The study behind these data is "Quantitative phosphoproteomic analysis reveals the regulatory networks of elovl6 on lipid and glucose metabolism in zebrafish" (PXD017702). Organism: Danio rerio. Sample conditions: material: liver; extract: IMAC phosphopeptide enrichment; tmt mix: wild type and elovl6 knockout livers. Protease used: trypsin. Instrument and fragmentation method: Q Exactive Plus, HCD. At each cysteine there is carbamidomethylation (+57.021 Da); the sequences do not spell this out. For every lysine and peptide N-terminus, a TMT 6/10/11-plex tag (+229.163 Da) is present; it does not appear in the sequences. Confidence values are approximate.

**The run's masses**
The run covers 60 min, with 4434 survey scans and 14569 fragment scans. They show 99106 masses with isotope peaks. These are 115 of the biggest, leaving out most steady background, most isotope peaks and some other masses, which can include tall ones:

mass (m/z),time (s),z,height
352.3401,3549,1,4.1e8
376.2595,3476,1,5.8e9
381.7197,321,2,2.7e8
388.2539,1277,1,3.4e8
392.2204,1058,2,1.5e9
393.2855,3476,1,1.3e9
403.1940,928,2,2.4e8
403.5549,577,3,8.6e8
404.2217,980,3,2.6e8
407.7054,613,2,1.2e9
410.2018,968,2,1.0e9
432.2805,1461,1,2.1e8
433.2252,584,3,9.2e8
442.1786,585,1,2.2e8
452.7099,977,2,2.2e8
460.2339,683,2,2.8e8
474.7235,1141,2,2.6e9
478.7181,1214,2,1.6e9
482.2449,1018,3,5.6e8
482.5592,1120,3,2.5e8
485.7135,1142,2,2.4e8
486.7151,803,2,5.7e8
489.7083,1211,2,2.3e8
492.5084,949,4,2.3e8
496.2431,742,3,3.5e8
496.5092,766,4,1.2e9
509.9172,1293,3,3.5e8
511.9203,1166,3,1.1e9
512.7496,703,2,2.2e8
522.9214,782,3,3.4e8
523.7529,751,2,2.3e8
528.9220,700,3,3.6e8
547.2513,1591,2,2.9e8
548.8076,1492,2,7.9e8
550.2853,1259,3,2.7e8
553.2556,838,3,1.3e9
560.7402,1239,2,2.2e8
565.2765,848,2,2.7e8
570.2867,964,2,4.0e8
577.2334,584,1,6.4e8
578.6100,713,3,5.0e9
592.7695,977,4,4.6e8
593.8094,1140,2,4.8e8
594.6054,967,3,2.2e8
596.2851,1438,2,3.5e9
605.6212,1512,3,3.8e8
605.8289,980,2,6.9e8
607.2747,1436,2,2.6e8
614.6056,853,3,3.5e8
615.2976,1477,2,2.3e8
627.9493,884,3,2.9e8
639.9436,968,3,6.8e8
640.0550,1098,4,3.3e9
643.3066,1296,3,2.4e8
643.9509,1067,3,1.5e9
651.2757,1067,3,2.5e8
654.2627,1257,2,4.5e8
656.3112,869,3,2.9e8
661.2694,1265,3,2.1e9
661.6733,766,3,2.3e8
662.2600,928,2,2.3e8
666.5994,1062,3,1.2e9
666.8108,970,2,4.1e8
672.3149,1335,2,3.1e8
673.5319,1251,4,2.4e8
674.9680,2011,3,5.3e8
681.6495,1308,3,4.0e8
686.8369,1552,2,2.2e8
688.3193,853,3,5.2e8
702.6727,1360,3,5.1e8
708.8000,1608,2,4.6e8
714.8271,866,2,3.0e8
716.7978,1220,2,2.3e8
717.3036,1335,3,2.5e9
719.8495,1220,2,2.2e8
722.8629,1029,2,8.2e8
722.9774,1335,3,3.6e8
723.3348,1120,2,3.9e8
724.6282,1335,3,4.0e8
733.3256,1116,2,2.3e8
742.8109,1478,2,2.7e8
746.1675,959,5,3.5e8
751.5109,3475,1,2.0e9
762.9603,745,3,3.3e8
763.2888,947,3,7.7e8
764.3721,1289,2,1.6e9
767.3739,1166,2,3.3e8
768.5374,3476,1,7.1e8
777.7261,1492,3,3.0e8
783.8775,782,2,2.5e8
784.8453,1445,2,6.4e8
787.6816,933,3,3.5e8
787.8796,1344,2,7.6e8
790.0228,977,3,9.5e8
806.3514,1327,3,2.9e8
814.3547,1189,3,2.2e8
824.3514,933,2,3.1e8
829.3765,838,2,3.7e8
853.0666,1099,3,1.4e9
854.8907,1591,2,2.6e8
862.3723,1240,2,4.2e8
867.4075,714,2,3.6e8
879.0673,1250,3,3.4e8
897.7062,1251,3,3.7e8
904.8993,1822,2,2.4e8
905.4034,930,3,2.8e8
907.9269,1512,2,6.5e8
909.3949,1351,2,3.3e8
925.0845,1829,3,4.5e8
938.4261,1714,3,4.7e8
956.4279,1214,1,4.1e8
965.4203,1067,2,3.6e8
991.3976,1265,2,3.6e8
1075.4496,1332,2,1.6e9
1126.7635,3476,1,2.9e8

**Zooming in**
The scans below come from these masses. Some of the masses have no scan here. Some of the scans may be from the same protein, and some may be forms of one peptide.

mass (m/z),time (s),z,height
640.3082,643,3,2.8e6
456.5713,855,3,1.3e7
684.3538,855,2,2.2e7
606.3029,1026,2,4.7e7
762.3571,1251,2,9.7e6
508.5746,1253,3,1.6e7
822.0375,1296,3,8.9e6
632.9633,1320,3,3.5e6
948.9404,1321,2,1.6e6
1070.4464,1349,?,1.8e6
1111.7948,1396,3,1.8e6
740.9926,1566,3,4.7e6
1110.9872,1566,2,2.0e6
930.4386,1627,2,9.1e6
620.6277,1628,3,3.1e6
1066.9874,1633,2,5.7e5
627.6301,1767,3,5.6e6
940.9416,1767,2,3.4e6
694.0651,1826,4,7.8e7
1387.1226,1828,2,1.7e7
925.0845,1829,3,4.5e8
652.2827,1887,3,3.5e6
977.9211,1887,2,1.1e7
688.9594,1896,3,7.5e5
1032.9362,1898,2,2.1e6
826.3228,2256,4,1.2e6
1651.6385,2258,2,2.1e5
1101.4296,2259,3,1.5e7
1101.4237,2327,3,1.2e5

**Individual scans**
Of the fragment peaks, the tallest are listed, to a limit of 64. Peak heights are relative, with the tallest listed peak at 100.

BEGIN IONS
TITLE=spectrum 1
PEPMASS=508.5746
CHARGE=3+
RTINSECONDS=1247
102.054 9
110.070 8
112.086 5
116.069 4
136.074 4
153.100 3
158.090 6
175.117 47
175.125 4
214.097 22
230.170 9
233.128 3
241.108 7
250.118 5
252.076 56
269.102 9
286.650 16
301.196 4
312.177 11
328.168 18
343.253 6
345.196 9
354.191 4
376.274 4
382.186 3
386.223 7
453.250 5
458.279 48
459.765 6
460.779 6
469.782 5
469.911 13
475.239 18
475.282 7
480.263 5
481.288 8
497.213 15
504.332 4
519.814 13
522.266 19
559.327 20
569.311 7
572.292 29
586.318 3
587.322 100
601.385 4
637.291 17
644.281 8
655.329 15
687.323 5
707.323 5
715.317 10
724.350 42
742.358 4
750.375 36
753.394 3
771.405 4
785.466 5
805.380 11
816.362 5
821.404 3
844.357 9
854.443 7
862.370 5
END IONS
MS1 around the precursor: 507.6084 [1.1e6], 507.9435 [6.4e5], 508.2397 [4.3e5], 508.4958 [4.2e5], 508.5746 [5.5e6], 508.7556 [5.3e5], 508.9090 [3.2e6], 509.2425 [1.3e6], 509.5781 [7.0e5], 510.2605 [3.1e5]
Interpretation: IDEPST[+79.9663]PYHR (very high)
Protein: Protein phosphatase 1, regulatory (inhibitor) subunit 2 (ppp1r2, Q6P0J0)
Ions assigned: 587.322 is b(3), 458.279 is b(2), 175.117 is y(1), 572.292 is y(4), 559.327 is a(3), 328.168 is y(5)-H3PO4++, 475.239 is y(3), 286.650 is y(4)++, 655.329 is y(5)-H3PO4, 312.177 is y(2), 102.054 is Imm-E, 230.170 is tag ion, 110.070 is Imm-H, 854.443 is b(6)-H3PO4, 569.311 is b(3)-H2O, 343.253 is b(1), 158.090 is y(1)-NH3, 112.086 is Imm-R-NH3, 136.074 is Imm-Y, 771.405 is b(5), 742.358 is y(6)-H3PO4, 753.394 is b(5)-H2O

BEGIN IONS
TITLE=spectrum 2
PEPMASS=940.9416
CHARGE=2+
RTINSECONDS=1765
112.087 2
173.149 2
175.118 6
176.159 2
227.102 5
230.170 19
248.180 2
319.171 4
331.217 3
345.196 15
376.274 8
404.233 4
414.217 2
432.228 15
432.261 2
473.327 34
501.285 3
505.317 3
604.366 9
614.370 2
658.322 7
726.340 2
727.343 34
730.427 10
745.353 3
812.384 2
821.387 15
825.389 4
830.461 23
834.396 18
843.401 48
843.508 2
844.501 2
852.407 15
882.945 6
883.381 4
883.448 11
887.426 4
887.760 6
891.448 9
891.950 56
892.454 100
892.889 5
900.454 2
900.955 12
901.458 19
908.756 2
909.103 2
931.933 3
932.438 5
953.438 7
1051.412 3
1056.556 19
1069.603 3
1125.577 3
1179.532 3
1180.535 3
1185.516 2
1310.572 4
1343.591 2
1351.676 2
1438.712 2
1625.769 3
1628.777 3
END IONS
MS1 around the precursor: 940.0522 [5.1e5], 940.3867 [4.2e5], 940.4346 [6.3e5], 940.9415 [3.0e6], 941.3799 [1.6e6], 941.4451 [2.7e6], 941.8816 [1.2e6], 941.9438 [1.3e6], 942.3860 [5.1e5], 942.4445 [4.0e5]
Interpretation: DSPES[+79.9663]PEPEMPK (very high)
Protein: Zinc finger protein 687b (znf687b, F6NSX9)
Ions assigned: 892.454 is parent-H3PO4++ isotope, 891.950 is parent-H3PO4++, 727.343 is b(5)-H3PO4, 473.327 is y(2), 830.461 is y(5), 230.170 is tag ion, 1056.556 is y(7), 345.196 is b(1), 432.228 is b(2), 604.366 is y(3), 376.274 is y(1), 953.438 is b(7)-H3PO4, 658.322 is b(4), 227.102 is internal-PE, 932.438 is parent-H2O++ isotope, 404.233 is a(2), 1310.572 is b(10)-H3PO4, 501.285 is a(3), 1051.412 is b(7), 1180.535 is b(9)-H3PO4 isotope, 931.933 is parent-H2O++, 1125.577 is y(8)-H3PO4, 1179.532 is b(9)-H3PO4, 1351.676 is y(10)-H3PO4, 1438.712 is y(11)-H3PO4, 414.217 is b(2)-H2O

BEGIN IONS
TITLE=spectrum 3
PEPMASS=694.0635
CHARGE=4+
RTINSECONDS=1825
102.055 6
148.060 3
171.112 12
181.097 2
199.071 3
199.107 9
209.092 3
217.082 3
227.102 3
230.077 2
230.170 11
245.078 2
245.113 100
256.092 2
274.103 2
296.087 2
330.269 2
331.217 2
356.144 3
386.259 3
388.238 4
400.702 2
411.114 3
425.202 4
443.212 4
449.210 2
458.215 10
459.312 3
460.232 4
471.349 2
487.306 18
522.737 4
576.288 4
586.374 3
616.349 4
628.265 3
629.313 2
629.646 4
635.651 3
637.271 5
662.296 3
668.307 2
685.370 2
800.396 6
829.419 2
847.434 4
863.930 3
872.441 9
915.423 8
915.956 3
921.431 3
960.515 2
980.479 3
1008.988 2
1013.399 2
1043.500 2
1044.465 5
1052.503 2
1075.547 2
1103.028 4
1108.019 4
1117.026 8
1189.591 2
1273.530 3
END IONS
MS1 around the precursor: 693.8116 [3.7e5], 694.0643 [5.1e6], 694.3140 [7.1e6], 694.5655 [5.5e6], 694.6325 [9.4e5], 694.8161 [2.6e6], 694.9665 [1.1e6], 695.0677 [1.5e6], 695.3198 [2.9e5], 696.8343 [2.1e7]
Interpretation: TGVES[+79.9663]DDENDLKSEGSEPTPE (very high)
Protein: Myosin-9a isoform X1 (myh9a, A0A8M2BD16)
Ions assigned: 245.113 is y(2), 487.306 is b(3), 171.112 is internal-PT-CO, 230.170 is tag ion, 199.107 is internal-PT, 872.441 is b(12)-H3PO4++, 1117.026 is b(17)-H3PO4++, 915.423 is b(7)-H3PO4, 102.055 is Imm-E, 800.396 is b(6)-H3PO4, 1044.465 is b(8)-H3PO4, 425.202 is y(4)-H2O, 443.212 is y(4), 616.349 is b(4), 388.238 is b(2), 227.102 is y(2)-H2O, 980.479 is b(14)-H3PO4++, 459.312 is a(3), 217.082 is internal-SE, 1273.530 is b(10)-H3PO4, 148.060 is y(1), 921.431 is b(12)++, 915.956 is b(13)-H3PO4++, 199.071 is internal-SE-H2O, 586.374 is internal-DLK, 245.078 is internal-DE, 181.097 is internal-PT-H2O, 1013.399 is b(7), 256.092 is internal-SEG-H2O, 1008.988 is b(15)-H3PO4++, 331.217 is b(1), 274.103 is internal-SEG, 685.370 is b(5)-H3PO4, 471.349 is internal-LK, 230.077 is internal-ND, 1052.503 is b(16)-H3PO4++

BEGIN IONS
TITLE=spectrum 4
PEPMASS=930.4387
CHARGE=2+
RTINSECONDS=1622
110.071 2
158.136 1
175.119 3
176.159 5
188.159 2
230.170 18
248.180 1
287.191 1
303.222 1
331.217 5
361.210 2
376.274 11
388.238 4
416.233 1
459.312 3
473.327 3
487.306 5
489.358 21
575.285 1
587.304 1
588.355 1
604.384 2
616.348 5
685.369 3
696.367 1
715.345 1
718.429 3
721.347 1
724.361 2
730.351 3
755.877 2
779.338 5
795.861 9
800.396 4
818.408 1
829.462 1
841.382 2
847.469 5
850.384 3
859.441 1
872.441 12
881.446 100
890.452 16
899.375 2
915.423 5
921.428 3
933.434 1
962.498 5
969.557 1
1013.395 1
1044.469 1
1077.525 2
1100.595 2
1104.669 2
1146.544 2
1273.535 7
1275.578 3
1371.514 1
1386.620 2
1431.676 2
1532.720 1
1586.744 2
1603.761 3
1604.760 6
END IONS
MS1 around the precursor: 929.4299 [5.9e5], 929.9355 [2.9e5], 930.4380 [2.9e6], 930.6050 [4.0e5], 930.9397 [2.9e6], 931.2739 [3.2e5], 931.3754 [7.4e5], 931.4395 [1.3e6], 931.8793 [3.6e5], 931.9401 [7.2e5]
Relative to scan 3, this peptide measures about 913.36 Da lighter. Recurring here: that scan's b(1), b(2), b(3), b(4) and b(7).
Interpretation: TGVES[+79.9663]DDENDLK (very high)
Protein: Myosin-9a isoform X1 (myh9a, A0A8M2BD16)
Ions assigned: 881.446 is parent-H3PO4++, 489.358 is y(2), 230.170 is tag ion, 376.274 is y(1), 1273.535 is b(10)-H3PO4, 487.306 is b(3), 847.469 is y(5), 331.217 is b(1), 962.498 is y(6), 616.348 is b(4), 915.423 is b(7)-H3PO4, 800.396 is b(6)-H3PO4, 388.238 is b(2), 921.428 is parent-H2O++, 459.312 is a(3), 685.369 is b(5)-H3PO4, 1275.578 is y(9)-H3PO4, 718.429 is y(4), 1077.525 is y(7), 604.384 is y(3), 1146.544 is y(8)-H3PO4, 1431.676 is y(11)-H3PO4, 1386.620 is b(11)-H3PO4, 1371.514 is b(10), 303.222 is a(1), 1044.469 is b(8)-H3PO4, 829.462 is y(5)-H2O, 588.355 is a(4), 1013.395 is b(7)

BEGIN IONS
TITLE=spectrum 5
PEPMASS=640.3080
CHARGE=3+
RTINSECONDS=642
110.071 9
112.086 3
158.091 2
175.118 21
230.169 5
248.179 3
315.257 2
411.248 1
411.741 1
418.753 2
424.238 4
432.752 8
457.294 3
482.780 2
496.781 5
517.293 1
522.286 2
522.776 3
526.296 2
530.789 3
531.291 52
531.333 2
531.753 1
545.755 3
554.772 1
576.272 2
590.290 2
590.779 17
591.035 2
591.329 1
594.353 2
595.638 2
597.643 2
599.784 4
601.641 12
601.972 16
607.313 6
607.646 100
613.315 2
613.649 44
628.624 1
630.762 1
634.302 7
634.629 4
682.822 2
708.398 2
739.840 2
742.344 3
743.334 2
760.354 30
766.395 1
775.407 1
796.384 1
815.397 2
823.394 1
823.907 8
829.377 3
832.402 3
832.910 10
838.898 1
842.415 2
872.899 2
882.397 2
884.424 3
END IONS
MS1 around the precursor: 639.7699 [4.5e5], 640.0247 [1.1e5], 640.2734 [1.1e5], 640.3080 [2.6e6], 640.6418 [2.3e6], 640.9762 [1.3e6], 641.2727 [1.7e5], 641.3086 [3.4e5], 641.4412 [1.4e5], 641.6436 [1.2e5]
Interpretation: LNHNRQS[+79.9663]PSSAQDR (very high)
Protein: Uncharacterized protein isoform X1 (si:ch211-244b2.4, A0AC58J6K4)
Ions assigned: 607.646 is parent-H3PO4+++, 531.291 is b(7)-H3PO4++, 760.354 is y(7), 175.118 is y(1), 110.071 is Imm-H, 823.907 is b(13)-H3PO4++, 432.752 is b(5)++, 634.302 is parent-H2O+++, 496.781 is b(6)++, 230.169 is tag ion, 424.238 is b(5)-NH3++, 634.629 is parent-NH3+++, 829.377 is y(8)-H3PO4, 112.086 is Imm-R-NH3, 742.344 is y(7)-H2O, 457.294 is b(2), 739.840 is y(13)-H3PO4++, 158.091 is y(1)-NH3, 315.257 is a(1), 594.353 is b(3), 743.334 is y(7)-NH3, 682.822 is y(12)-H3PO4++, 872.899 is b(13)++, 576.272 is y(5), 708.398 is b(4), 766.395 is b(12)-H3PO4++

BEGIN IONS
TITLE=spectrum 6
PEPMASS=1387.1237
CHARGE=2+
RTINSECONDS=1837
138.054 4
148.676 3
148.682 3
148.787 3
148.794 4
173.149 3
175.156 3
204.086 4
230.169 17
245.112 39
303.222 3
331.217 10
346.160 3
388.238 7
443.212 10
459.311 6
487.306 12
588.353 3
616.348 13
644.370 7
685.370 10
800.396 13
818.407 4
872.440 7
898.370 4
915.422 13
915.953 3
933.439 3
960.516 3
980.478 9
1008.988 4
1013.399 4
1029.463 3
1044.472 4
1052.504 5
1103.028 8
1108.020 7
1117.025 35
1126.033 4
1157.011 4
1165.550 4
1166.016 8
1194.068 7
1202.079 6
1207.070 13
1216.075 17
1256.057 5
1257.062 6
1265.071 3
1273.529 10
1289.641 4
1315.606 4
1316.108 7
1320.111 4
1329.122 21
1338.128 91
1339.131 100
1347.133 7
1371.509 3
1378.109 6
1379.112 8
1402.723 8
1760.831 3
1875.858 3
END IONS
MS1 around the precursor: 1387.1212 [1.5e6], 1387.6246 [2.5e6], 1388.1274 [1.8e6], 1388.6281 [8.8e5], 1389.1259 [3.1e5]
The same neutral mass as scan 3, at another charge and at about the same time. Recurring here: scan 3's b(1), b(2), b(3), b(4), b(7), y(2) and y(4).
Interpretation: TGVES[+79.9663]DDENDLKSEGSEPTPE (very high)
Protein: Myosin-9a isoform X1 (myh9a, A0A8M2BD16)
Ions assigned: 1338.128 is parent-H3PO4++, 245.112 is y(2), 1117.025 is b(17)-H3PO4++, 230.169 is tag ion, 1216.075 is b(19)-H3PO4++, 800.396 is b(6)-H3PO4, 616.348 is b(4), 915.422 is b(7)-H3PO4, 487.306 is b(3), 443.212 is y(4), 685.370 is b(5)-H3PO4, 1273.529 is b(10)-H3PO4, 331.217 is b(1), 980.478 is b(14)-H3PO4++, 1166.016 is b(17)++, 1402.723 is y(11), 872.440 is b(12)-H3PO4++, 388.238 is b(2), 459.311 is a(3), 1378.109 is parent-H2O++, 1256.057 is b(19)-H2O++, 1052.504 is b(16)-H3PO4++, 898.370 is b(6), 1157.011 is b(17)-H2O++, 1008.988 is b(15)-H3PO4++, 1289.641 is y(10), 1013.399 is b(7), 1044.472 is b(8)-H3PO4, 1165.550 is b(18)-H3PO4++, 303.222 is a(1), 1029.463 is b(14)++, 1265.071 is b(19)++, 1371.509 is b(10), 346.160 is y(3), 915.953 is b(13)-H3PO4++, 1875.858 is y(15), 1760.831 is y(14), 588.353 is a(4)

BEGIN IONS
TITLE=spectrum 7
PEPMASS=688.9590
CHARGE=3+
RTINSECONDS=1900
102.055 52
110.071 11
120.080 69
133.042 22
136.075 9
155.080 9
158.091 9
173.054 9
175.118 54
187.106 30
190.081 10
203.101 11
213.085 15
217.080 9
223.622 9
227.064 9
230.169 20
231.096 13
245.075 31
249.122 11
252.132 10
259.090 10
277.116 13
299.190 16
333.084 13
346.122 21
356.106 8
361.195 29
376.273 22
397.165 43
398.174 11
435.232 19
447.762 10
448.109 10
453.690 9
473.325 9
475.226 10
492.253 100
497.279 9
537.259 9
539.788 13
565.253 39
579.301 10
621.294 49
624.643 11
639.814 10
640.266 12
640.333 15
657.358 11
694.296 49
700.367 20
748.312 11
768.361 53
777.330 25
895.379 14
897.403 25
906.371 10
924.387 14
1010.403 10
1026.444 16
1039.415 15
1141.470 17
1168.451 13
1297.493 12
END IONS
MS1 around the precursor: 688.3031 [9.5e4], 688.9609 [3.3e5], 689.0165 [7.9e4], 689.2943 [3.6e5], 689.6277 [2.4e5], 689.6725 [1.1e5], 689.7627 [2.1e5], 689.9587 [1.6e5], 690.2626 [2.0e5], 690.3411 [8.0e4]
Interpretation: S[+79.9663]PAETEDEEFEGPYR (very high)
Protein: Uncharacterized protein isoform X1 (si:ch211-244b2.4, A0AC58J6K4)
Ions assigned: 492.253 is y(4), 120.080 is Imm-F, 175.118 is y(1), 768.361 is y(6), 102.055 is Imm-E, 621.294 is y(5), 694.296 is b(4), 397.165 is b(1), 565.253 is b(3), 245.075 is internal-ED, 897.403 is y(7), 777.330 is b(5)-H2O, 346.122 is internal-TED, 230.169 is tag ion, 435.232 is y(3), 1141.470 is y(9), 1026.444 is y(8), 213.085 is internal-ET-H2O, 1039.415 is b(7), 924.387 is b(6), 277.116 is internal-EF, 231.096 is internal-ET, 1168.451 is b(8), 1297.493 is b(9), 249.122 is internal-EF-CO, 203.101 is internal-ET-CO, 475.226 is y(4)-NH3, 259.090 is internal-EE, 906.371 is b(6)-H2O, 227.064 is internal-ED-H2O, 136.075 is Imm-Y, 537.259 is a(3), 158.091 is y(1)-NH3, 155.080 is internal-GP, 217.080 is internal-ED-CO

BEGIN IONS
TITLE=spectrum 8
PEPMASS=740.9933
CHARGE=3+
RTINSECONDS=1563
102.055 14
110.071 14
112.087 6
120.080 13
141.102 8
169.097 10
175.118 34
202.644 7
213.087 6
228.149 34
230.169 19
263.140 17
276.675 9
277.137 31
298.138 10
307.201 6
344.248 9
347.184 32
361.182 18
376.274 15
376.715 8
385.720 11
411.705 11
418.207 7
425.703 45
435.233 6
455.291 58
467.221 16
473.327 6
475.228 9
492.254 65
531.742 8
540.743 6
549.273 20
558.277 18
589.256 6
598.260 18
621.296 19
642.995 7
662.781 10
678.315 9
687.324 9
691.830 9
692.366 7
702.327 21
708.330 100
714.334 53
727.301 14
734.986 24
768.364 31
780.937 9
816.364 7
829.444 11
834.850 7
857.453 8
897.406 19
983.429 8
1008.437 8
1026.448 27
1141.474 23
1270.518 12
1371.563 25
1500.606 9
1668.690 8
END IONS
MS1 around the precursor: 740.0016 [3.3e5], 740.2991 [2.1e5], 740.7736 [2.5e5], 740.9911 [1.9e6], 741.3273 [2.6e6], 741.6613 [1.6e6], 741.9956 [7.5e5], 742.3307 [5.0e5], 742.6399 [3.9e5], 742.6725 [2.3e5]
Relative to scan 7, this peptide measures about 156.10 Da heavier. Recurring here: that scan's y(1), y(3), y(4), y(5), y(6), y(7), y(8) and y(9).
Interpretation: RS[+79.9663]PAETEDEEFEGPYR (very high)
Protein: Uncharacterized protein isoform X1 (si:ch211-244b2.4, A0AC58J6K4)
Ions assigned: 708.330 is parent-H3PO4+++, 492.254 is y(4), 455.291 is b(2)-H3PO4, 425.703 is b(5)++, 175.118 is y(1), 228.149 is b(2)-H3PO4++, 277.137 is b(2)++, 768.364 is y(6), 1026.448 is y(8), 1371.563 is y(11), 734.986 is parent-H2O+++, 1141.474 is y(9), 549.273 is b(8)-H3PO4++, 897.406 is y(7), 230.169 is tag ion, 621.296 is y(5), 598.260 is b(8)++, 361.182 is b(4)++, 467.221 is b(6)-H2O++, 727.301 is b(10)++, 102.055 is Imm-E, 120.080 is Imm-F, 1270.518 is y(10), 169.097 is internal-PA, 662.781 is b(9)++, 298.138 is internal-PAE, 678.315 is b(10)-H3PO4++, 475.228 is y(4)-NH3, 276.675 is b(3)-H3PO4++, 1500.606 is y(12), 141.102 is internal-PA-CO, 1668.690 is y(14), 1008.437 is y(8)-H2O, 531.742 is b(7)-H2O++, 376.715 is b(5)-H3PO4++, 816.364 is b(12)-H3PO4++, 418.207 is y(3)-NH3, 834.850 is y(14)++, 589.256 is b(8)-H2O++, 435.233 is y(3), 112.087 is Imm-R-NH3, 540.743 is b(7)++

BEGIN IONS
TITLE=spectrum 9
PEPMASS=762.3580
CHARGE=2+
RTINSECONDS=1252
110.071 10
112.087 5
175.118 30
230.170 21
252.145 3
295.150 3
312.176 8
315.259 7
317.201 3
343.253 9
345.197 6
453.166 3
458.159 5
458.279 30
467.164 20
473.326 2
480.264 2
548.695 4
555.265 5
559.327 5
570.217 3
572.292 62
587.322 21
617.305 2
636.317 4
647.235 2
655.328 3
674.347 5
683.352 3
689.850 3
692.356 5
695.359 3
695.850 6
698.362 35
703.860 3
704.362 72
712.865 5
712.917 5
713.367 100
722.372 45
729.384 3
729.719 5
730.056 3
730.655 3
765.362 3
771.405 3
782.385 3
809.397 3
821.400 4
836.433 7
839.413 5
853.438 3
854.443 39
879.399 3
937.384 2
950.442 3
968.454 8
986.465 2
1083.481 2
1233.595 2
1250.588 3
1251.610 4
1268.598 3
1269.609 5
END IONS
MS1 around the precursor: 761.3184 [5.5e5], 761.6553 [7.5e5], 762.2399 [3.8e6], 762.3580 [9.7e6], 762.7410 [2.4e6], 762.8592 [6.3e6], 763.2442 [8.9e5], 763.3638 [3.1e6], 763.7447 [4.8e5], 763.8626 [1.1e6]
The same neutral mass as scan 1, in a different charge state and at about the same time. Recurring here: that scan's b(1), b(2), b(3), b(5), y(1), y(2) and y(4).
Interpretation: IDEPST[+79.9663]PYHR (very high)
Protein: Protein phosphatase 1, regulatory (inhibitor) subunit 2 (ppp1r2, Q6P0J0)
Ions assigned: 713.367 is parent-H3PO4++, 572.292 is y(4), 854.443 is b(6)-H3PO4, 175.118 is y(1), 458.279 is b(2), 587.322 is b(3), 230.170 is tag ion, 110.071 is Imm-H, 343.253 is b(1), 968.454 is y(8)-H3PO4, 312.176 is y(2), 315.259 is a(1), 559.327 is a(3), 112.087 is Imm-R-NH3, 839.413 is y(7)-H3PO4, 555.265 is y(4)-NH3, 1251.610 is b(9)-H3PO4, 771.405 is b(5), 295.150 is y(2)-NH3, 655.328 is y(5)-H3PO4, 1083.481 is y(9)-H3PO4, 937.384 is y(7)

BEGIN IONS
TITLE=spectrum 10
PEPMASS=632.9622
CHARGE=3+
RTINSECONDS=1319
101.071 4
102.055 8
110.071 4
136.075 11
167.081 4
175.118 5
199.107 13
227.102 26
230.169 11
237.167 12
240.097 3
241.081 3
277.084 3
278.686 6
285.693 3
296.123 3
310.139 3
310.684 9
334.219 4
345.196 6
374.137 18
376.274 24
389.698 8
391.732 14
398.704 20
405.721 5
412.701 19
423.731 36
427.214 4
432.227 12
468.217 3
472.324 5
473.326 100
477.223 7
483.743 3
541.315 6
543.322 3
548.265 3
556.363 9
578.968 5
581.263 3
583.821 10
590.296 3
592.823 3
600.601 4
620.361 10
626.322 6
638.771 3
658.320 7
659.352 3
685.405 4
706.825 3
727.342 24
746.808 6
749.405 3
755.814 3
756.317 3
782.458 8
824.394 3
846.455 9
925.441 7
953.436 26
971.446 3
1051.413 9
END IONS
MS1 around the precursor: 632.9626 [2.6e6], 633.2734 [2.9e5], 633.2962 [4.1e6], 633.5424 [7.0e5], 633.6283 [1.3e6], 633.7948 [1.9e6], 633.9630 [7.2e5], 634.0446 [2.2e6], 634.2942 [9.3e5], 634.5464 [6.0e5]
Relative to scan 2, the neutral mass is about 16.00 Da heavier. Recurring here: that scan's b(1), b(2), b(4), b(7), y(1) and y(2). Moved by the same mass: scan 2's y(3) to 620.361, y(5) to 846.455.
Interpretation: DSPES[+79.9663]PEPEM[+15.9949]PK (very high)
Protein: Zinc finger protein 687b (znf687b, F6NSX9)
Ions assigned: 473.326 is y(2), 423.731 is y(5)++, 953.436 is b(7)-H3PO4, 227.102 is internal-PE, 376.274 is y(1), 727.342 is b(5)-H3PO4, 374.137 is internal-PEM[+15.9949], 391.732 is y(5)-CH4SO++, 199.107 is internal-PE-CO, 237.167 is y(2)++, 432.227 is b(2), 230.169 is tag ion, 620.361 is y(3), 1051.413 is b(7), 310.684 is y(3)++, 846.455 is y(5), 556.363 is y(3)-CH4SO, 102.055 is Imm-E, 782.458 is y(5)-CH4SO, 658.320 is b(4), 278.686 is y(3)-CH4SO++, 345.196 is b(1), 685.405 is y(4)-CH4SO, 824.394 is b(6)-H3PO4, 749.405 is y(4), 277.084 is internal-EM[+15.9949]

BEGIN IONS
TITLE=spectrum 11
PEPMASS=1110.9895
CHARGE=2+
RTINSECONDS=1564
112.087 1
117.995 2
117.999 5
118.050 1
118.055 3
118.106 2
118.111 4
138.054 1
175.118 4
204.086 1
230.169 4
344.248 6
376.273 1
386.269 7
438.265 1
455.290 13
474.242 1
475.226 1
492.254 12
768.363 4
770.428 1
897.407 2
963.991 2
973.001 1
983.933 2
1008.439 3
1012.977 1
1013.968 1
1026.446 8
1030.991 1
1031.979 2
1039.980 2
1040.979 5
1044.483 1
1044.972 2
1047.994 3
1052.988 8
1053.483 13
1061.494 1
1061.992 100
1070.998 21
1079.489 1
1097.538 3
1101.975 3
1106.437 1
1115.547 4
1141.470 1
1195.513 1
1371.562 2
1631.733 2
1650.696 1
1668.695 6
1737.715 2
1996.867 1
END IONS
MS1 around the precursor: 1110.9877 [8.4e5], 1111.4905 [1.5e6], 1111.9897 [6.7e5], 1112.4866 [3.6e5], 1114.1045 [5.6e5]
Same neutral mass as scan 8, at another charge and at about the same time. Recurring here: scan 8's y(1), y(4), y(6), y(7), y(8), y(9), y(11) and y(14).
Interpretation: RS[+79.9663]PAETEDEEFEGPYR (very high)
Protein: Uncharacterized protein isoform X1 (si:ch211-244b2.4, A0AC58J6K4)
Ions assigned: 1061.992 is parent-H3PO4++, 455.290 is b(2)-H3PO4, 492.254 is y(4), 1026.446 is y(8), 386.269 is b(1), 1668.695 is y(14), 230.169 is tag ion, 175.118 is y(1), 768.363 is y(6), 1097.538 is b(8)-H3PO4, 1008.439 is y(8)-H2O, 1101.975 is parent-H2O++, 1371.562 is y(11), 1631.733 is b(12)-H3PO4, 897.407 is y(7), 1737.715 is y(15)-H3PO4, 1141.470 is y(9), 475.226 is y(4)-NH3, 112.087 is Imm-R-NH3, 1195.513 is b(8), 1650.696 is y(14)-H2O, 474.242 is y(4)-H2O

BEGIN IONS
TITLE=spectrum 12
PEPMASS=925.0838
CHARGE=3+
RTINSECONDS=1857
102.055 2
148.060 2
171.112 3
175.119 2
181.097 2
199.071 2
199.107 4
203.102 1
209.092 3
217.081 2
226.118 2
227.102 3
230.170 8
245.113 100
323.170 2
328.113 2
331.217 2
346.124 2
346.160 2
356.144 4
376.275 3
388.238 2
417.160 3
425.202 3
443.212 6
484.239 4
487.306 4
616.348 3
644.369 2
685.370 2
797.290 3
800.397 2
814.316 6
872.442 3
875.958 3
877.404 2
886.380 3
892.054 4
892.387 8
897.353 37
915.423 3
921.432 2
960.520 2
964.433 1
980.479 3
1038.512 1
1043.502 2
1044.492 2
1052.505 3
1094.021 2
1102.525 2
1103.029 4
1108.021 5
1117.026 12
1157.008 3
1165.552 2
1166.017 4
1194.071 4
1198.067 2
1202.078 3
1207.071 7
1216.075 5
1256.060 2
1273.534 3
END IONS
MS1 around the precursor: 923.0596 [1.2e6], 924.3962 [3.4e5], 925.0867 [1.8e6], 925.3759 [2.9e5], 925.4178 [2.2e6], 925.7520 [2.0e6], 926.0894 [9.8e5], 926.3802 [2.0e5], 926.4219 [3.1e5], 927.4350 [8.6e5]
The same neutral mass as scan 6, in a different charge state and at about the same time. Recurring here: scan 6's b(1), b(2), b(3), b(4), b(17)++, y(2), y(3) and y(4).
Interpretation: TGVES[+79.9663]DDENDLKSEGSEPTPE (very high)
Protein: Myosin-9a isoform X1 (myh9a, A0A8M2BD16)
Ions assigned: 245.113 is y(2), 1117.026 is b(17)-H3PO4++, 230.170 is tag ion, 443.212 is y(4), 1216.075 is b(19)-H3PO4++, 487.306 is b(3), 1166.017 is b(17)++, 199.107 is internal-PT, 872.442 is b(12)-H3PO4++, 980.479 is b(14)-H3PO4++, 1052.505 is b(16)-H3PO4++, 171.112 is internal-PT-CO, 616.348 is b(4), 425.202 is y(4)-H2O, 915.423 is b(7)-H3PO4, 1157.008 is b(17)-H2O++, 1273.534 is b(10)-H3PO4, 227.102 is y(2)-H2O, 800.397 is b(6)-H3PO4, 331.217 is b(1), 1256.060 is b(19)-H2O++, 199.071 is internal-SE-H2O, 148.060 is y(1), 685.370 is b(5)-H3PO4, 921.432 is b(12)++, 102.055 is Imm-E, 181.097 is internal-PT-H2O, 346.160 is y(3), 388.238 is b(2), 1165.552 is b(18)-H3PO4++, 217.081 is internal-SE

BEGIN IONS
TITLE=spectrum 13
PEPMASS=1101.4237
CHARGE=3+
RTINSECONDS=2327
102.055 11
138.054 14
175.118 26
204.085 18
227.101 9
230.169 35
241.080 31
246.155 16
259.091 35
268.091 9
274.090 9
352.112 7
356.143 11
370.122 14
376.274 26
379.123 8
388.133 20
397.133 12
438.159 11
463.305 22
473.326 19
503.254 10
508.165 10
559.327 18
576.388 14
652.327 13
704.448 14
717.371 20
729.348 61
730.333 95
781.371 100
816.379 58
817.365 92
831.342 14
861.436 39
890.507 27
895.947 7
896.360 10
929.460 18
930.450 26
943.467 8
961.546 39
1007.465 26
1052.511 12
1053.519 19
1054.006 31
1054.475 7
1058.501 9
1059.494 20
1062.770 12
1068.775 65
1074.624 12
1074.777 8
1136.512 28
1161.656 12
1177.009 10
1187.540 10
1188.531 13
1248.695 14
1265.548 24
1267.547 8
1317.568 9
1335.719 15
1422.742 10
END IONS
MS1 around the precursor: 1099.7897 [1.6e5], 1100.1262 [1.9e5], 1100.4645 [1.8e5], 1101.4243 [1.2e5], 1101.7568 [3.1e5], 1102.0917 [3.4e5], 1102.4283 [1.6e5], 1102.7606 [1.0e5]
Interpretation: FM[+15.9949]QEPEEES[+79.9663]S[+79.9663]EEEEEELSPEEQAR (very high)
Protein: Protein phosphatase 1, regulatory (inhibitor) subunit 2 (ppp1r2, Q6P0J0)
Ions assigned: 781.371 is b(4), 729.348 is y(6), 816.379 is y(7), 230.169 is tag ion, 1136.512 is b(7), 175.118 is y(1), 1007.465 is b(6), 1265.548 is b(8), 388.133 is internal-EEE, 717.371 is b(4)-CH4SO, 929.460 is y(8), 246.155 is y(2), 370.122 is internal-EEE-H2O, 652.327 is b(3), 356.143 is internal-EPE, 102.055 is Imm-E, 1187.540 is y(10), 503.254 is y(4), 1058.501 is y(9), 943.467 is b(6)-CH4SO

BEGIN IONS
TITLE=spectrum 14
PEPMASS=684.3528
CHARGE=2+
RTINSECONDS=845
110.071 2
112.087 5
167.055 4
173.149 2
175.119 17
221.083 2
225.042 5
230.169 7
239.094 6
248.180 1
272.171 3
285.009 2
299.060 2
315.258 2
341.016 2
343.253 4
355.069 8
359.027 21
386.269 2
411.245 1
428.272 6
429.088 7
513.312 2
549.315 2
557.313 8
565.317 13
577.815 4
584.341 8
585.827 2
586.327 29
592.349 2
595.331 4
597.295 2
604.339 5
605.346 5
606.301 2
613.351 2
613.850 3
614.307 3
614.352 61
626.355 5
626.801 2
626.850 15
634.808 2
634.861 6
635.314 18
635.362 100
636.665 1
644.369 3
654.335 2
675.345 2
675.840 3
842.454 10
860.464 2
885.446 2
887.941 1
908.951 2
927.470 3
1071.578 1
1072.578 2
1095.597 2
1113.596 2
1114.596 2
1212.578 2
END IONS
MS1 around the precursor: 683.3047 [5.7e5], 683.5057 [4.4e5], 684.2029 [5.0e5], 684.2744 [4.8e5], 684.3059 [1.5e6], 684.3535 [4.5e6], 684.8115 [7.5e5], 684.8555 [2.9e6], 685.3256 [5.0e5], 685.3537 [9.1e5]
Interpretation: LSSGGQT[+79.9663]PRR (moderate); or LS[+79.9663]SGGQTPRR (very low); or LSS[+79.9663]GGQTPRR (very low)
Protein: Protein IWS1 homolog isoform X1 (iws1, A0A8M1RRH3)
Ions assigned for the first candidate: 635.362 is parent-H3PO4++, 175.119 is y(1), 842.454 is b(7)-H3PO4, 230.169 is tag ion, 428.272 is y(3), 112.087 is Imm-R-NH3, 343.253 is b(1), 927.470 is y(9)-H3PO4, 675.840 is parent-NH3++, 1095.597 is b(9)-H3PO4, 675.345 is parent-H2O++, 315.258 is a(1), 613.351 is b(5)-H2O, 597.295 is b(9)++, 411.245 is y(3)-NH3

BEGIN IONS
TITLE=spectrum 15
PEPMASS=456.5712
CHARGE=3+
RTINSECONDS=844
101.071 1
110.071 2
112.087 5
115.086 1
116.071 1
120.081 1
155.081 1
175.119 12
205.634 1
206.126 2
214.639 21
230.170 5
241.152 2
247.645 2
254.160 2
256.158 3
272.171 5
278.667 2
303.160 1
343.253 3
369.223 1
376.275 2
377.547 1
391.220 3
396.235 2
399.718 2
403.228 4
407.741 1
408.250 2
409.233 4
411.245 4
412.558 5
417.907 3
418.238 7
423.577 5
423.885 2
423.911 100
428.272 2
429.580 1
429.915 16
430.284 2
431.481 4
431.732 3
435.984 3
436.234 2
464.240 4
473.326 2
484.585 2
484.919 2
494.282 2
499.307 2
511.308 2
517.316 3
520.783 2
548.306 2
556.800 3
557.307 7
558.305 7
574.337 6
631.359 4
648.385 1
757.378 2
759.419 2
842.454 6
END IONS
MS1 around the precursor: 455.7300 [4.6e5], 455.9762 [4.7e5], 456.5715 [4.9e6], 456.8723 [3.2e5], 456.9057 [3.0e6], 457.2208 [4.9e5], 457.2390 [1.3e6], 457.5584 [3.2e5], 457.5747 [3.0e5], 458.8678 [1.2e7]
Interpretation: LSSGGQT[+79.9663]PRR (very high)
Protein: Protein IWS1 homolog isoform X1 (iws1, A0A8M1RRH3)
Ions assigned: 423.911 is parent-H3PO4+++, 214.639 is y(3)++, 175.119 is y(1), 574.337 is b(4), 842.454 is b(7)-H3PO4, 230.170 is tag ion, 112.087 is Imm-R-NH3, 411.245 is y(3)-NH3, 631.359 is b(5), 464.240 is y(9)-H3PO4++, 517.316 is b(3), 343.253 is b(1), 256.158 is y(4)-H3PO4++, 759.419 is b(6), 511.308 is y(4)-H3PO4, 499.307 is b(3)-H2O, 430.284 is b(2), 428.272 is y(3), 254.160 is internal-PR, 206.126 is y(3)-NH3++, 548.306 is b(9)-H3PO4++, 101.071 is Imm-Q

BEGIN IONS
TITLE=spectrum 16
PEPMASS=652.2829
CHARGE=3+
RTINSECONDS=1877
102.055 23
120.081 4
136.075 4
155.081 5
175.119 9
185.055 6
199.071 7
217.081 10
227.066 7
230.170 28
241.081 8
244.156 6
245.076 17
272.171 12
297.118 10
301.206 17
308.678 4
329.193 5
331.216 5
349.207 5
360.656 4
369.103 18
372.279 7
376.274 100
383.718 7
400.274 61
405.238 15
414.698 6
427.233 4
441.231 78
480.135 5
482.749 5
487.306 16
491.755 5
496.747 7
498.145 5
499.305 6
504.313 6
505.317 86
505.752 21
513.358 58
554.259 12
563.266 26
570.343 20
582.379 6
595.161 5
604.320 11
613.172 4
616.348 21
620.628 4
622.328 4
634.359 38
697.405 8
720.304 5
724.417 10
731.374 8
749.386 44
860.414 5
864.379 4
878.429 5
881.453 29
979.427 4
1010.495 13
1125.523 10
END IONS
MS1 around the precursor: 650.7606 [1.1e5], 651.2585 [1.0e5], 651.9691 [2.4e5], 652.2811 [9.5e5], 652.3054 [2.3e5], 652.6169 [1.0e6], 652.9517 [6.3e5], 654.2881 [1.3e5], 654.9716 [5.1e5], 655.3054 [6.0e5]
Interpretation: AVLS[+79.9663]DS[+79.9663]DEDEEK (very high)
Protein: Protein IWS1 homolog isoform X1 (iws1, A0A8M1RRH3)
Ions assigned: 376.274 is y(1), 505.317 is y(2), 400.274 is b(2), 513.358 is b(3), 749.386 is y(4), 634.359 is y(3), 230.170 is tag ion, 102.055 is Imm-E, 616.348 is y(3)-H2O, 245.076 is internal-DE, 301.206 is b(1), 487.306 is y(2)-H2O, 217.081 is internal-DE-CO, 697.405 is b(5)-H3PO4, 731.374 is y(4)-H2O, 227.066 is internal-DE-H2O, 372.279 is a(2), 582.379 is b(4)-H3PO4, 244.156 is y(2)-H2O++, 860.414 is y(5)-H2O, 878.429 is y(5), 979.427 is b(7)-H3PO4, 308.678 is y(3)-H2O++

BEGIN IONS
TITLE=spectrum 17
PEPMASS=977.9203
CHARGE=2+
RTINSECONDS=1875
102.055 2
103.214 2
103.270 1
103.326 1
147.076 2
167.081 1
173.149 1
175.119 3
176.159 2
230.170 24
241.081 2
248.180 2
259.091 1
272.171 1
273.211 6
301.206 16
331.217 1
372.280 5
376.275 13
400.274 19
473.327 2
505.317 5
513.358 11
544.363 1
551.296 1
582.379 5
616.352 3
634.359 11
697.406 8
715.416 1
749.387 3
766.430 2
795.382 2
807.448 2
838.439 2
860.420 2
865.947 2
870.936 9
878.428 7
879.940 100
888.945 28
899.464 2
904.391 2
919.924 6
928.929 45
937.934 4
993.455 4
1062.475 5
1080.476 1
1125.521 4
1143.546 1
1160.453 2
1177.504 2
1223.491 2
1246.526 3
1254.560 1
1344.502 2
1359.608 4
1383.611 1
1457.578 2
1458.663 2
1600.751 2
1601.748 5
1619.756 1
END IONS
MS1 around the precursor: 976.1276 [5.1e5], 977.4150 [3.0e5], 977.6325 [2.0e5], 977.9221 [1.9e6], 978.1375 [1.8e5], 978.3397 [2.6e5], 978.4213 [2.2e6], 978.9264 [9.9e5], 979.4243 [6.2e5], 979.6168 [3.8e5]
Same neutral mass as scan 16, in a different charge state and at about the same time. Shared peaks include that scan's b(1), b(2), b(3), y(1), y(2), y(3), y(4) and y(5).
Interpretation: AVLS[+79.9663]DS[+79.9663]DEDEEK (very high)
Protein: Protein IWS1 homolog isoform X1 (iws1, A0A8M1RRH3)
Ions assigned: 928.929 is parent-H3PO4++, 230.170 is tag ion, 400.274 is b(2), 301.206 is b(1), 376.275 is y(1), 634.359 is y(3), 513.358 is b(3), 697.406 is b(5)-H3PO4, 878.428 is y(5), 273.211 is a(1), 505.317 is y(2), 372.280 is a(2), 1062.475 is y(7)-H3PO4, 582.379 is b(4)-H3PO4, 993.455 is y(6), 749.387 is y(4), 616.352 is y(3)-H2O, 1160.453 is y(7), 241.081 is internal-EE-H2O, 1177.504 is y(8)-H3PO4, 860.420 is y(5)-H2O, 1223.491 is b(9)-H3PO4, 1344.502 is y(9)-H3PO4, 102.055 is Imm-E, 1457.578 is y(10)-H3PO4, 795.382 is b(5), 259.091 is internal-EE

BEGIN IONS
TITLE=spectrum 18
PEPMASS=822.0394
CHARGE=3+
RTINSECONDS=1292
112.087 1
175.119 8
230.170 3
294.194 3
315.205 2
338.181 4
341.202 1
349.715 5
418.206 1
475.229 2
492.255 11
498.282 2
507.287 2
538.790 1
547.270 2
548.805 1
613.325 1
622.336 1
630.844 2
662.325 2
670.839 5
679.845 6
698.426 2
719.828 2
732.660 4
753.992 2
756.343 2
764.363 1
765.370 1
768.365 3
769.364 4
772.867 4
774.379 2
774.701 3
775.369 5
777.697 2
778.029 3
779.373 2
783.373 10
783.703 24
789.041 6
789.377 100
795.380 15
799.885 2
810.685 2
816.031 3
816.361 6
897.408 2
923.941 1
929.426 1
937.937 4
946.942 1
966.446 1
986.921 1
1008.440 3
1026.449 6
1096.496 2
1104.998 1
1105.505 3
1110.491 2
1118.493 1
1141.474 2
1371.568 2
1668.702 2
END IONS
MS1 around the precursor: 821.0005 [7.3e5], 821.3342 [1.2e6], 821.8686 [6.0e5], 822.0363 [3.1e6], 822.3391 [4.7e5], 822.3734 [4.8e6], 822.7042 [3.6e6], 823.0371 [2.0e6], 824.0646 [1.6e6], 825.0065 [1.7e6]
Against scan 11, this peptide measures about 243.13 Da heavier. Recurring here: scan 11's y(1), y(4), y(6), y(7), y(8), y(9), y(11) and y(14).
Interpretation: SRRS[+79.9663]PAETEDEEFEGPYR (high)
Protein: Uncharacterized protein isoform X1 (si:ch211-244b2.4, A0AC58J6K4)
Ions assigned: 789.377 is parent-H3PO4+++, 492.255 is y(4), 175.119 is y(1), 1026.449 is y(8), 816.361 is parent-NH3+++, 349.715 is b(4)-H3PO4++, 670.839 is b(10)-H3PO4++, 937.937 is b(14)-H3PO4++, 338.181 is y(2), 816.031 is parent-H2O+++, 230.170 is tag ion, 768.365 is y(6), 1008.440 is y(8)-H2O, 719.828 is b(10)++, 779.373 is b(4)-NH3, 1371.568 is y(11), 315.205 is b(3)++, 1141.474 is y(9), 1668.702 is y(14), 475.229 is y(4)-NH3, 547.270 is b(7)++, 799.885 is b(12)-H3PO4++, 1096.496 is b(17)-H3PO4++, 498.282 is b(7)-H3PO4++, 897.408 is y(7), 698.426 is b(4)-H3PO4, 112.087 is Imm-R-NH3, 418.206 is y(3)-NH3, 966.446 is b(15)-H3PO4++, 613.325 is b(9)-H3PO4++, 548.805 is b(8)-H3PO4++, 986.921 is b(14)++

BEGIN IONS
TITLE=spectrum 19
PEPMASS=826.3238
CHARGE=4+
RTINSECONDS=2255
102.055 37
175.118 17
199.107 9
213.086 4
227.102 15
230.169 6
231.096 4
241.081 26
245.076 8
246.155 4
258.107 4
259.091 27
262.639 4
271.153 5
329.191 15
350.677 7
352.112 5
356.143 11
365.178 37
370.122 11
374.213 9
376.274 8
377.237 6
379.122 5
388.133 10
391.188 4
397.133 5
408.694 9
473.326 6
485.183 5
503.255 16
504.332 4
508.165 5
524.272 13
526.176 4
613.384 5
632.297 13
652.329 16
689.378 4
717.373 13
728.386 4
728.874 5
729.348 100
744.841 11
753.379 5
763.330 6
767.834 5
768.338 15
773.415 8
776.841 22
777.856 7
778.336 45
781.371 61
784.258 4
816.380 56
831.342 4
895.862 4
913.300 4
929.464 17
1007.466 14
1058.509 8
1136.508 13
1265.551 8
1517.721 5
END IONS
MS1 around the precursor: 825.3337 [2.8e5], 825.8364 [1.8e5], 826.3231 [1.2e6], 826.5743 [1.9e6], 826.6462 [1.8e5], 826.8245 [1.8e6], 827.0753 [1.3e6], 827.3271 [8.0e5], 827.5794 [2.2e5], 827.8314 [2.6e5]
Same neutral mass as scan 13, at another charge. The peaks in common include that scan's b(8), y(1), y(2), y(4), y(6), y(7), y(8) and y(9).
Interpretation: FM[+15.9949]QEPEEES[+79.9663]S[+79.9663]EEEEEELSPEEQAR (very high)
Protein: Protein phosphatase 1, regulatory (inhibitor) subunit 2 (ppp1r2, Q6P0J0)
Ions assigned: 729.348 is y(6), 781.371 is b(4), 816.380 is y(7), 102.055 is Imm-E, 365.178 is y(6)++, 259.091 is internal-EE, 241.081 is internal-EE-H2O, 929.464 is y(8), 175.118 is y(1), 652.329 is b(3), 503.255 is y(4), 227.102 is internal-EP, 1007.466 is b(6), 1136.508 is b(7), 524.272 is b(2), 717.373 is b(4)-CH4SO, 632.297 is y(5), 356.143 is internal-EPE, 370.122 is internal-EEE-H2O, 388.133 is internal-EEE, 199.107 is internal-EP-CO, 374.213 is y(3), 408.694 is y(7)++, 1058.509 is y(9), 1265.551 is b(8), 230.169 is tag ion, 377.237 is b(1), 485.183 is internal-EPEE, 753.379 is a(4), 231.096 is internal-EE-CO, 258.107 is internal-QE, 246.155 is y(2)

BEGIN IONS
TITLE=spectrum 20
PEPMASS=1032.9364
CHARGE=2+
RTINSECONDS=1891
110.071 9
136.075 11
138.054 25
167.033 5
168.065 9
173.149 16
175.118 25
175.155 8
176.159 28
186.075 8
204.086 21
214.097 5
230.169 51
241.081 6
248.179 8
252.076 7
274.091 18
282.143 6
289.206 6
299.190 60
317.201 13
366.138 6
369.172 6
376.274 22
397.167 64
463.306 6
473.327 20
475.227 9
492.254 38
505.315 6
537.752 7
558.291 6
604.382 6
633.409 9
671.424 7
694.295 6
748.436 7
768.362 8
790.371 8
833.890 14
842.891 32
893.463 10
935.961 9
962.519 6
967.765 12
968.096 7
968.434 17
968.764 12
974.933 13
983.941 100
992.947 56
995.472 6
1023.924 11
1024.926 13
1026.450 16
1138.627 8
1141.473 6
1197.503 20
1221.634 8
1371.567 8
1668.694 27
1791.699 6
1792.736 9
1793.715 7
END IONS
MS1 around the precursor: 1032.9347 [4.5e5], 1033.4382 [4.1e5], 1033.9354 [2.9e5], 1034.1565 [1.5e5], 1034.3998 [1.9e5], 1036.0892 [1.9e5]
The same neutral mass as scan 7, at another charge and at about the same time. The peaks in common include that scan's b(1), b(4), y(1), y(4), y(6), y(8) and y(9).
Interpretation: S[+79.9663]PAETEDEEFEGPYR (very high)
Protein: Uncharacterized protein isoform X1 (si:ch211-244b2.4, A0AC58J6K4)
Ions assigned: 983.941 is parent-H3PO4++, 397.167 is b(1), 230.169 is tag ion, 492.254 is y(4), 1668.694 is y(14), 175.118 is y(1), 1026.450 is y(8), 136.075 is Imm-Y, 1023.924 is parent-H2O++, 475.227 is y(4)-NH3, 1371.567 is y(11), 768.362 is y(6), 694.295 is b(4), 1141.473 is y(9), 369.172 is a(1)

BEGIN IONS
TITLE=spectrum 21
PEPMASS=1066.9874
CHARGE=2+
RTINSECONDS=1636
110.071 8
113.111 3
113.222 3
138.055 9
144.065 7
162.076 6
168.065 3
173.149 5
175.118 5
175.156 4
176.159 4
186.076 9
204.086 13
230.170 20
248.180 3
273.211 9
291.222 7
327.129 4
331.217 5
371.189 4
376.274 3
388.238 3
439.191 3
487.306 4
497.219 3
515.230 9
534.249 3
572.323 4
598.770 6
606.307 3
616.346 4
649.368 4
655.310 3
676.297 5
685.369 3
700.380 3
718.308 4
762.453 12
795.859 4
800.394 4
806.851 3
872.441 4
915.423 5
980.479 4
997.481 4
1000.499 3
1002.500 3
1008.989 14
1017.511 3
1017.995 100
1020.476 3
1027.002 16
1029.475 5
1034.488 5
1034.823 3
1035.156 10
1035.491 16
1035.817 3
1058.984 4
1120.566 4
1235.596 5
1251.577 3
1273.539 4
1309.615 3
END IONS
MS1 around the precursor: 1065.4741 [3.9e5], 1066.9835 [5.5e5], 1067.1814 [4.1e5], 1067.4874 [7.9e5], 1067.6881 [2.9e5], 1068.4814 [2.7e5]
Compared with scan 4, this peptide measures about 273.10 Da heavier. Shared peaks include scan 4's b(1), b(2), b(3) and b(4). Shifted by that mass: scan 4's y(1) to 649.368 (y(4) here), y(2) to 762.453 (y(5) here), y(5) to 1120.566 (y(8) here), y(6) to 1235.596 (y(9) here).
Interpretation: TGVES[+79.9663]DDENDLKSEG (very high)
Protein: Myosin-9a isoform X1 (myh9a, A0A8M2BD16)
Ions assigned: 1017.995 is parent-H3PO4++, 230.170 is tag ion, 762.453 is y(5), 1029.475 is b(14)++, 331.217 is b(1), 1235.596 is y(9), 915.423 is b(7)-H3PO4, 872.441 is b(12)-H3PO4++, 616.346 is b(4), 1273.539 is b(10)-H3PO4, 487.306 is b(3), 800.394 is b(6)-H3PO4, 1120.566 is y(8), 980.479 is b(14)-H3PO4++, 649.368 is y(4), 685.369 is b(5)-H3PO4, 388.238 is b(2)

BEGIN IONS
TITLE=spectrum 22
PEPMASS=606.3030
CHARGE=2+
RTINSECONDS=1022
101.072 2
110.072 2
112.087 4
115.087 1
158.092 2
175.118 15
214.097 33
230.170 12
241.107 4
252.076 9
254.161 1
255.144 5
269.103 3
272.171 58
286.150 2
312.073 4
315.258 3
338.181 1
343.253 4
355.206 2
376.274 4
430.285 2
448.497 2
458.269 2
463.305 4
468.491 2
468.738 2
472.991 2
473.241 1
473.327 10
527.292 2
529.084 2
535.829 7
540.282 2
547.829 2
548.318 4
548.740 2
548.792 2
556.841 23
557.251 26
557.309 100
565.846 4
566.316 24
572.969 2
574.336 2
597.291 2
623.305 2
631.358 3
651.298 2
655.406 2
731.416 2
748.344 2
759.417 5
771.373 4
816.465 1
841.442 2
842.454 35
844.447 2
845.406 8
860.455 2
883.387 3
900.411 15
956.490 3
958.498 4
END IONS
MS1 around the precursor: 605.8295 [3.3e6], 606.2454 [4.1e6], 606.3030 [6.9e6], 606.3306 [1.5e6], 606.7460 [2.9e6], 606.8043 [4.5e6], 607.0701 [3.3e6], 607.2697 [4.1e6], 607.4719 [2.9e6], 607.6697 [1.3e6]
Against scan 15, the neutral mass is about 156.10 Da lighter. The peaks in common include that scan's b(1), b(2), b(4), b(5), b(6) and y(1). Moved by the same mass: scan 15's y(3) to 272.171 (y(2) here).
Interpretation: LSSGGQT[+79.9663]PR (very high)
Protein: Protein IWS1 homolog isoform X1 (iws1, A0A8M1RRH3)
Ions assigned: 557.309 is parent-H3PO4++, 272.171 is y(2), 842.454 is b(7)-H3PO4, 175.118 is y(1), 230.170 is tag ion, 759.417 is b(6), 255.144 is y(2)-NH3, 771.373 is y(8)-H3PO4, 343.253 is b(1), 112.087 is Imm-R-NH3, 315.258 is a(1), 631.358 is b(5), 158.092 is y(1)-NH3, 430.285 is b(2), 597.291 is parent-H2O++, 540.282 is y(5)-H3PO4, 574.336 is b(4), 101.072 is Imm-Q, 355.206 is y(3)-H3PO4, 254.161 is y(2)-H2O

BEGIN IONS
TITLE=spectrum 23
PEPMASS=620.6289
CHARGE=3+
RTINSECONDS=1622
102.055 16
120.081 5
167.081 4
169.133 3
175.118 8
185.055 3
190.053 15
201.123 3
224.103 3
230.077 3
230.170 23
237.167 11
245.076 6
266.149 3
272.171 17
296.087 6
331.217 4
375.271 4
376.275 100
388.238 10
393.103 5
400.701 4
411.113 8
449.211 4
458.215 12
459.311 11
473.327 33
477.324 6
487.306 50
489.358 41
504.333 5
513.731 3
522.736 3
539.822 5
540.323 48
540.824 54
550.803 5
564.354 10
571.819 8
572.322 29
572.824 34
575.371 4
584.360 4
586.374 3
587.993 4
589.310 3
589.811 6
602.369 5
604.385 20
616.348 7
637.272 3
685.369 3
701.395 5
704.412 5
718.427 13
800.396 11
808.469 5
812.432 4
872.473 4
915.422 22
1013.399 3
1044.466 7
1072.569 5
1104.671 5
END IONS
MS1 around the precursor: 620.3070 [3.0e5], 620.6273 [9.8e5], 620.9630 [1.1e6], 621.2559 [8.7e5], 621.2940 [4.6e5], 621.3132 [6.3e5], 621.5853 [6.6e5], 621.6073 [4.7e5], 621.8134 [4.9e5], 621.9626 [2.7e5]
The same neutral mass as scan 4, at another charge and at about the same time. Recurring here: scan 4's b(2), b(3), b(4), b(7), y(1), y(2), y(3) and y(4).
Interpretation: TGVES[+79.9663]DDENDLK (very high)
Protein: Myosin-9a isoform X1 (myh9a, A0A8M2BD16)
Ions assigned: 376.275 is y(1), 487.306 is b(3), 489.358 is y(2), 230.170 is tag ion, 915.422 is b(7)-H3PO4, 604.385 is y(3), 102.055 is Imm-E, 718.427 is y(4), 459.311 is a(3), 800.396 is b(6)-H3PO4, 388.238 is b(2), 616.348 is b(4), 1044.466 is b(8)-H3PO4, 245.076 is internal-DE, 701.395 is y(4)-NH3, 331.217 is b(1), 1013.399 is b(7), 586.374 is y(3)-H2O, 230.077 is internal-ND, 685.369 is b(5)-H3PO4

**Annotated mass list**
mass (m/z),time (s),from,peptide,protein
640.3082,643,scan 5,LNHNRQS[+79.9663]PSSAQDR,si:ch211-244b2.4
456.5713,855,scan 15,LSSGGQT[+79.9663]PRR,iws1
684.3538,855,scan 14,LSSGGQT[+79.9663]PRR (site uncertain),iws1
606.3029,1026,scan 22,LSSGGQT[+79.9663]PR,iws1
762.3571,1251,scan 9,IDEPST[+79.9663]PYHR,ppp1r2
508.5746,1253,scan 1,IDEPST[+79.9663]PYHR,ppp1r2
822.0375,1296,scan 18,SRRS[+79.9663]PAETEDEEFEGPYR,si:ch211-244b2.4
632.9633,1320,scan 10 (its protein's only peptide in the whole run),DSPES[+79.9663]PEPEM[+15.9949]PK,znf687b (rests on one peptide)
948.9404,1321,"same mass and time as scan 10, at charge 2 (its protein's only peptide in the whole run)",DSPES[+79.9663]PEPEM[+15.9949]PK,znf687b (rests on one peptide)
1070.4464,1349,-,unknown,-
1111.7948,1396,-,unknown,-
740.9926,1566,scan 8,RS[+79.9663]PAETEDEEFEGPYR,si:ch211-244b2.4
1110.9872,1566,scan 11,RS[+79.9663]PAETEDEEFEGPYR,si:ch211-244b2.4
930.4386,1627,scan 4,TGVES[+79.9663]DDENDLK,myh9a
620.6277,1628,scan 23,TGVES[+79.9663]DDENDLK,myh9a
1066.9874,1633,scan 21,TGVES[+79.9663]DDENDLKSEG,myh9a
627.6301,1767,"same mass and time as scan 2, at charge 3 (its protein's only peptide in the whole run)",DSPES[+79.9663]PEPEMPK,znf687b (rests on one peptide)
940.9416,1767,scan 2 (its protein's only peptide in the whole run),DSPES[+79.9663]PEPEMPK,znf687b (rests on one peptide)
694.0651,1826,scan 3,TGVES[+79.9663]DDENDLKSEGSEPTPE,myh9a
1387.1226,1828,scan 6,TGVES[+79.9663]DDENDLKSEGSEPTPE,myh9a
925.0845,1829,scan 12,TGVES[+79.9663]DDENDLKSEGSEPTPE,myh9a
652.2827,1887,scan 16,AVLS[+79.9663]DS[+79.9663]DEDEEK,iws1
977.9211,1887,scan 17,AVLS[+79.9663]DS[+79.9663]DEDEEK,iws1
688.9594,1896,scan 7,S[+79.9663]PAETEDEEFEGPYR,si:ch211-244b2.4
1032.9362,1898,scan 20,S[+79.9663]PAETEDEEFEGPYR,si:ch211-244b2.4
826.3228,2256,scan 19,FM[+15.9949]QEPEEES[+79.9663]S[+79.9663]EEEEEELSPEEQAR,ppp1r2
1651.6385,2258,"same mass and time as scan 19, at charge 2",FM[+15.9949]QEPEEES[+79.9663]S[+79.9663]EEEEEELSPEEQAR,ppp1r2
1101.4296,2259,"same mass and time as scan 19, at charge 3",FM[+15.9949]QEPEEES[+79.9663]S[+79.9663]EEEEEELSPEEQAR,ppp1r2
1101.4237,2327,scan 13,FM[+15.9949]QEPEEES[+79.9663]S[+79.9663]EEEEEELSPEEQAR,ppp1r2

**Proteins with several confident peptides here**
- Scans 1, 9, 13 and 19: 2 peptides of Protein phosphatase 1, regulatory (inhibitor) subunit 2 (ppp1r2, Q6P0J0). These scans cover residues 69-78 and 119-142 of its 204 residues.
- Scans 3, 4, 6, 12, 21 and 23: 3 peptides of Myosin-9a isoform X1 (myh9a, A0A8M2BD16). These scans cover residues 1941-1961 of its 1961 residues.
- Scans 5, 7, 8, 11, 18 and 20: 4 peptides of Uncharacterized protein isoform X1 (si:ch211-244b2.4, A0AC58J6K4). These scans cover residues 100-113 and 117-134 of its 371 residues.
- Scans 14, 15, 16, 17 and 22: 3 peptides of Protein IWS1 homolog isoform X1 (iws1, A0A8M1RRH3). These scans cover residues 391-402 and 726-735 of its 824 residues.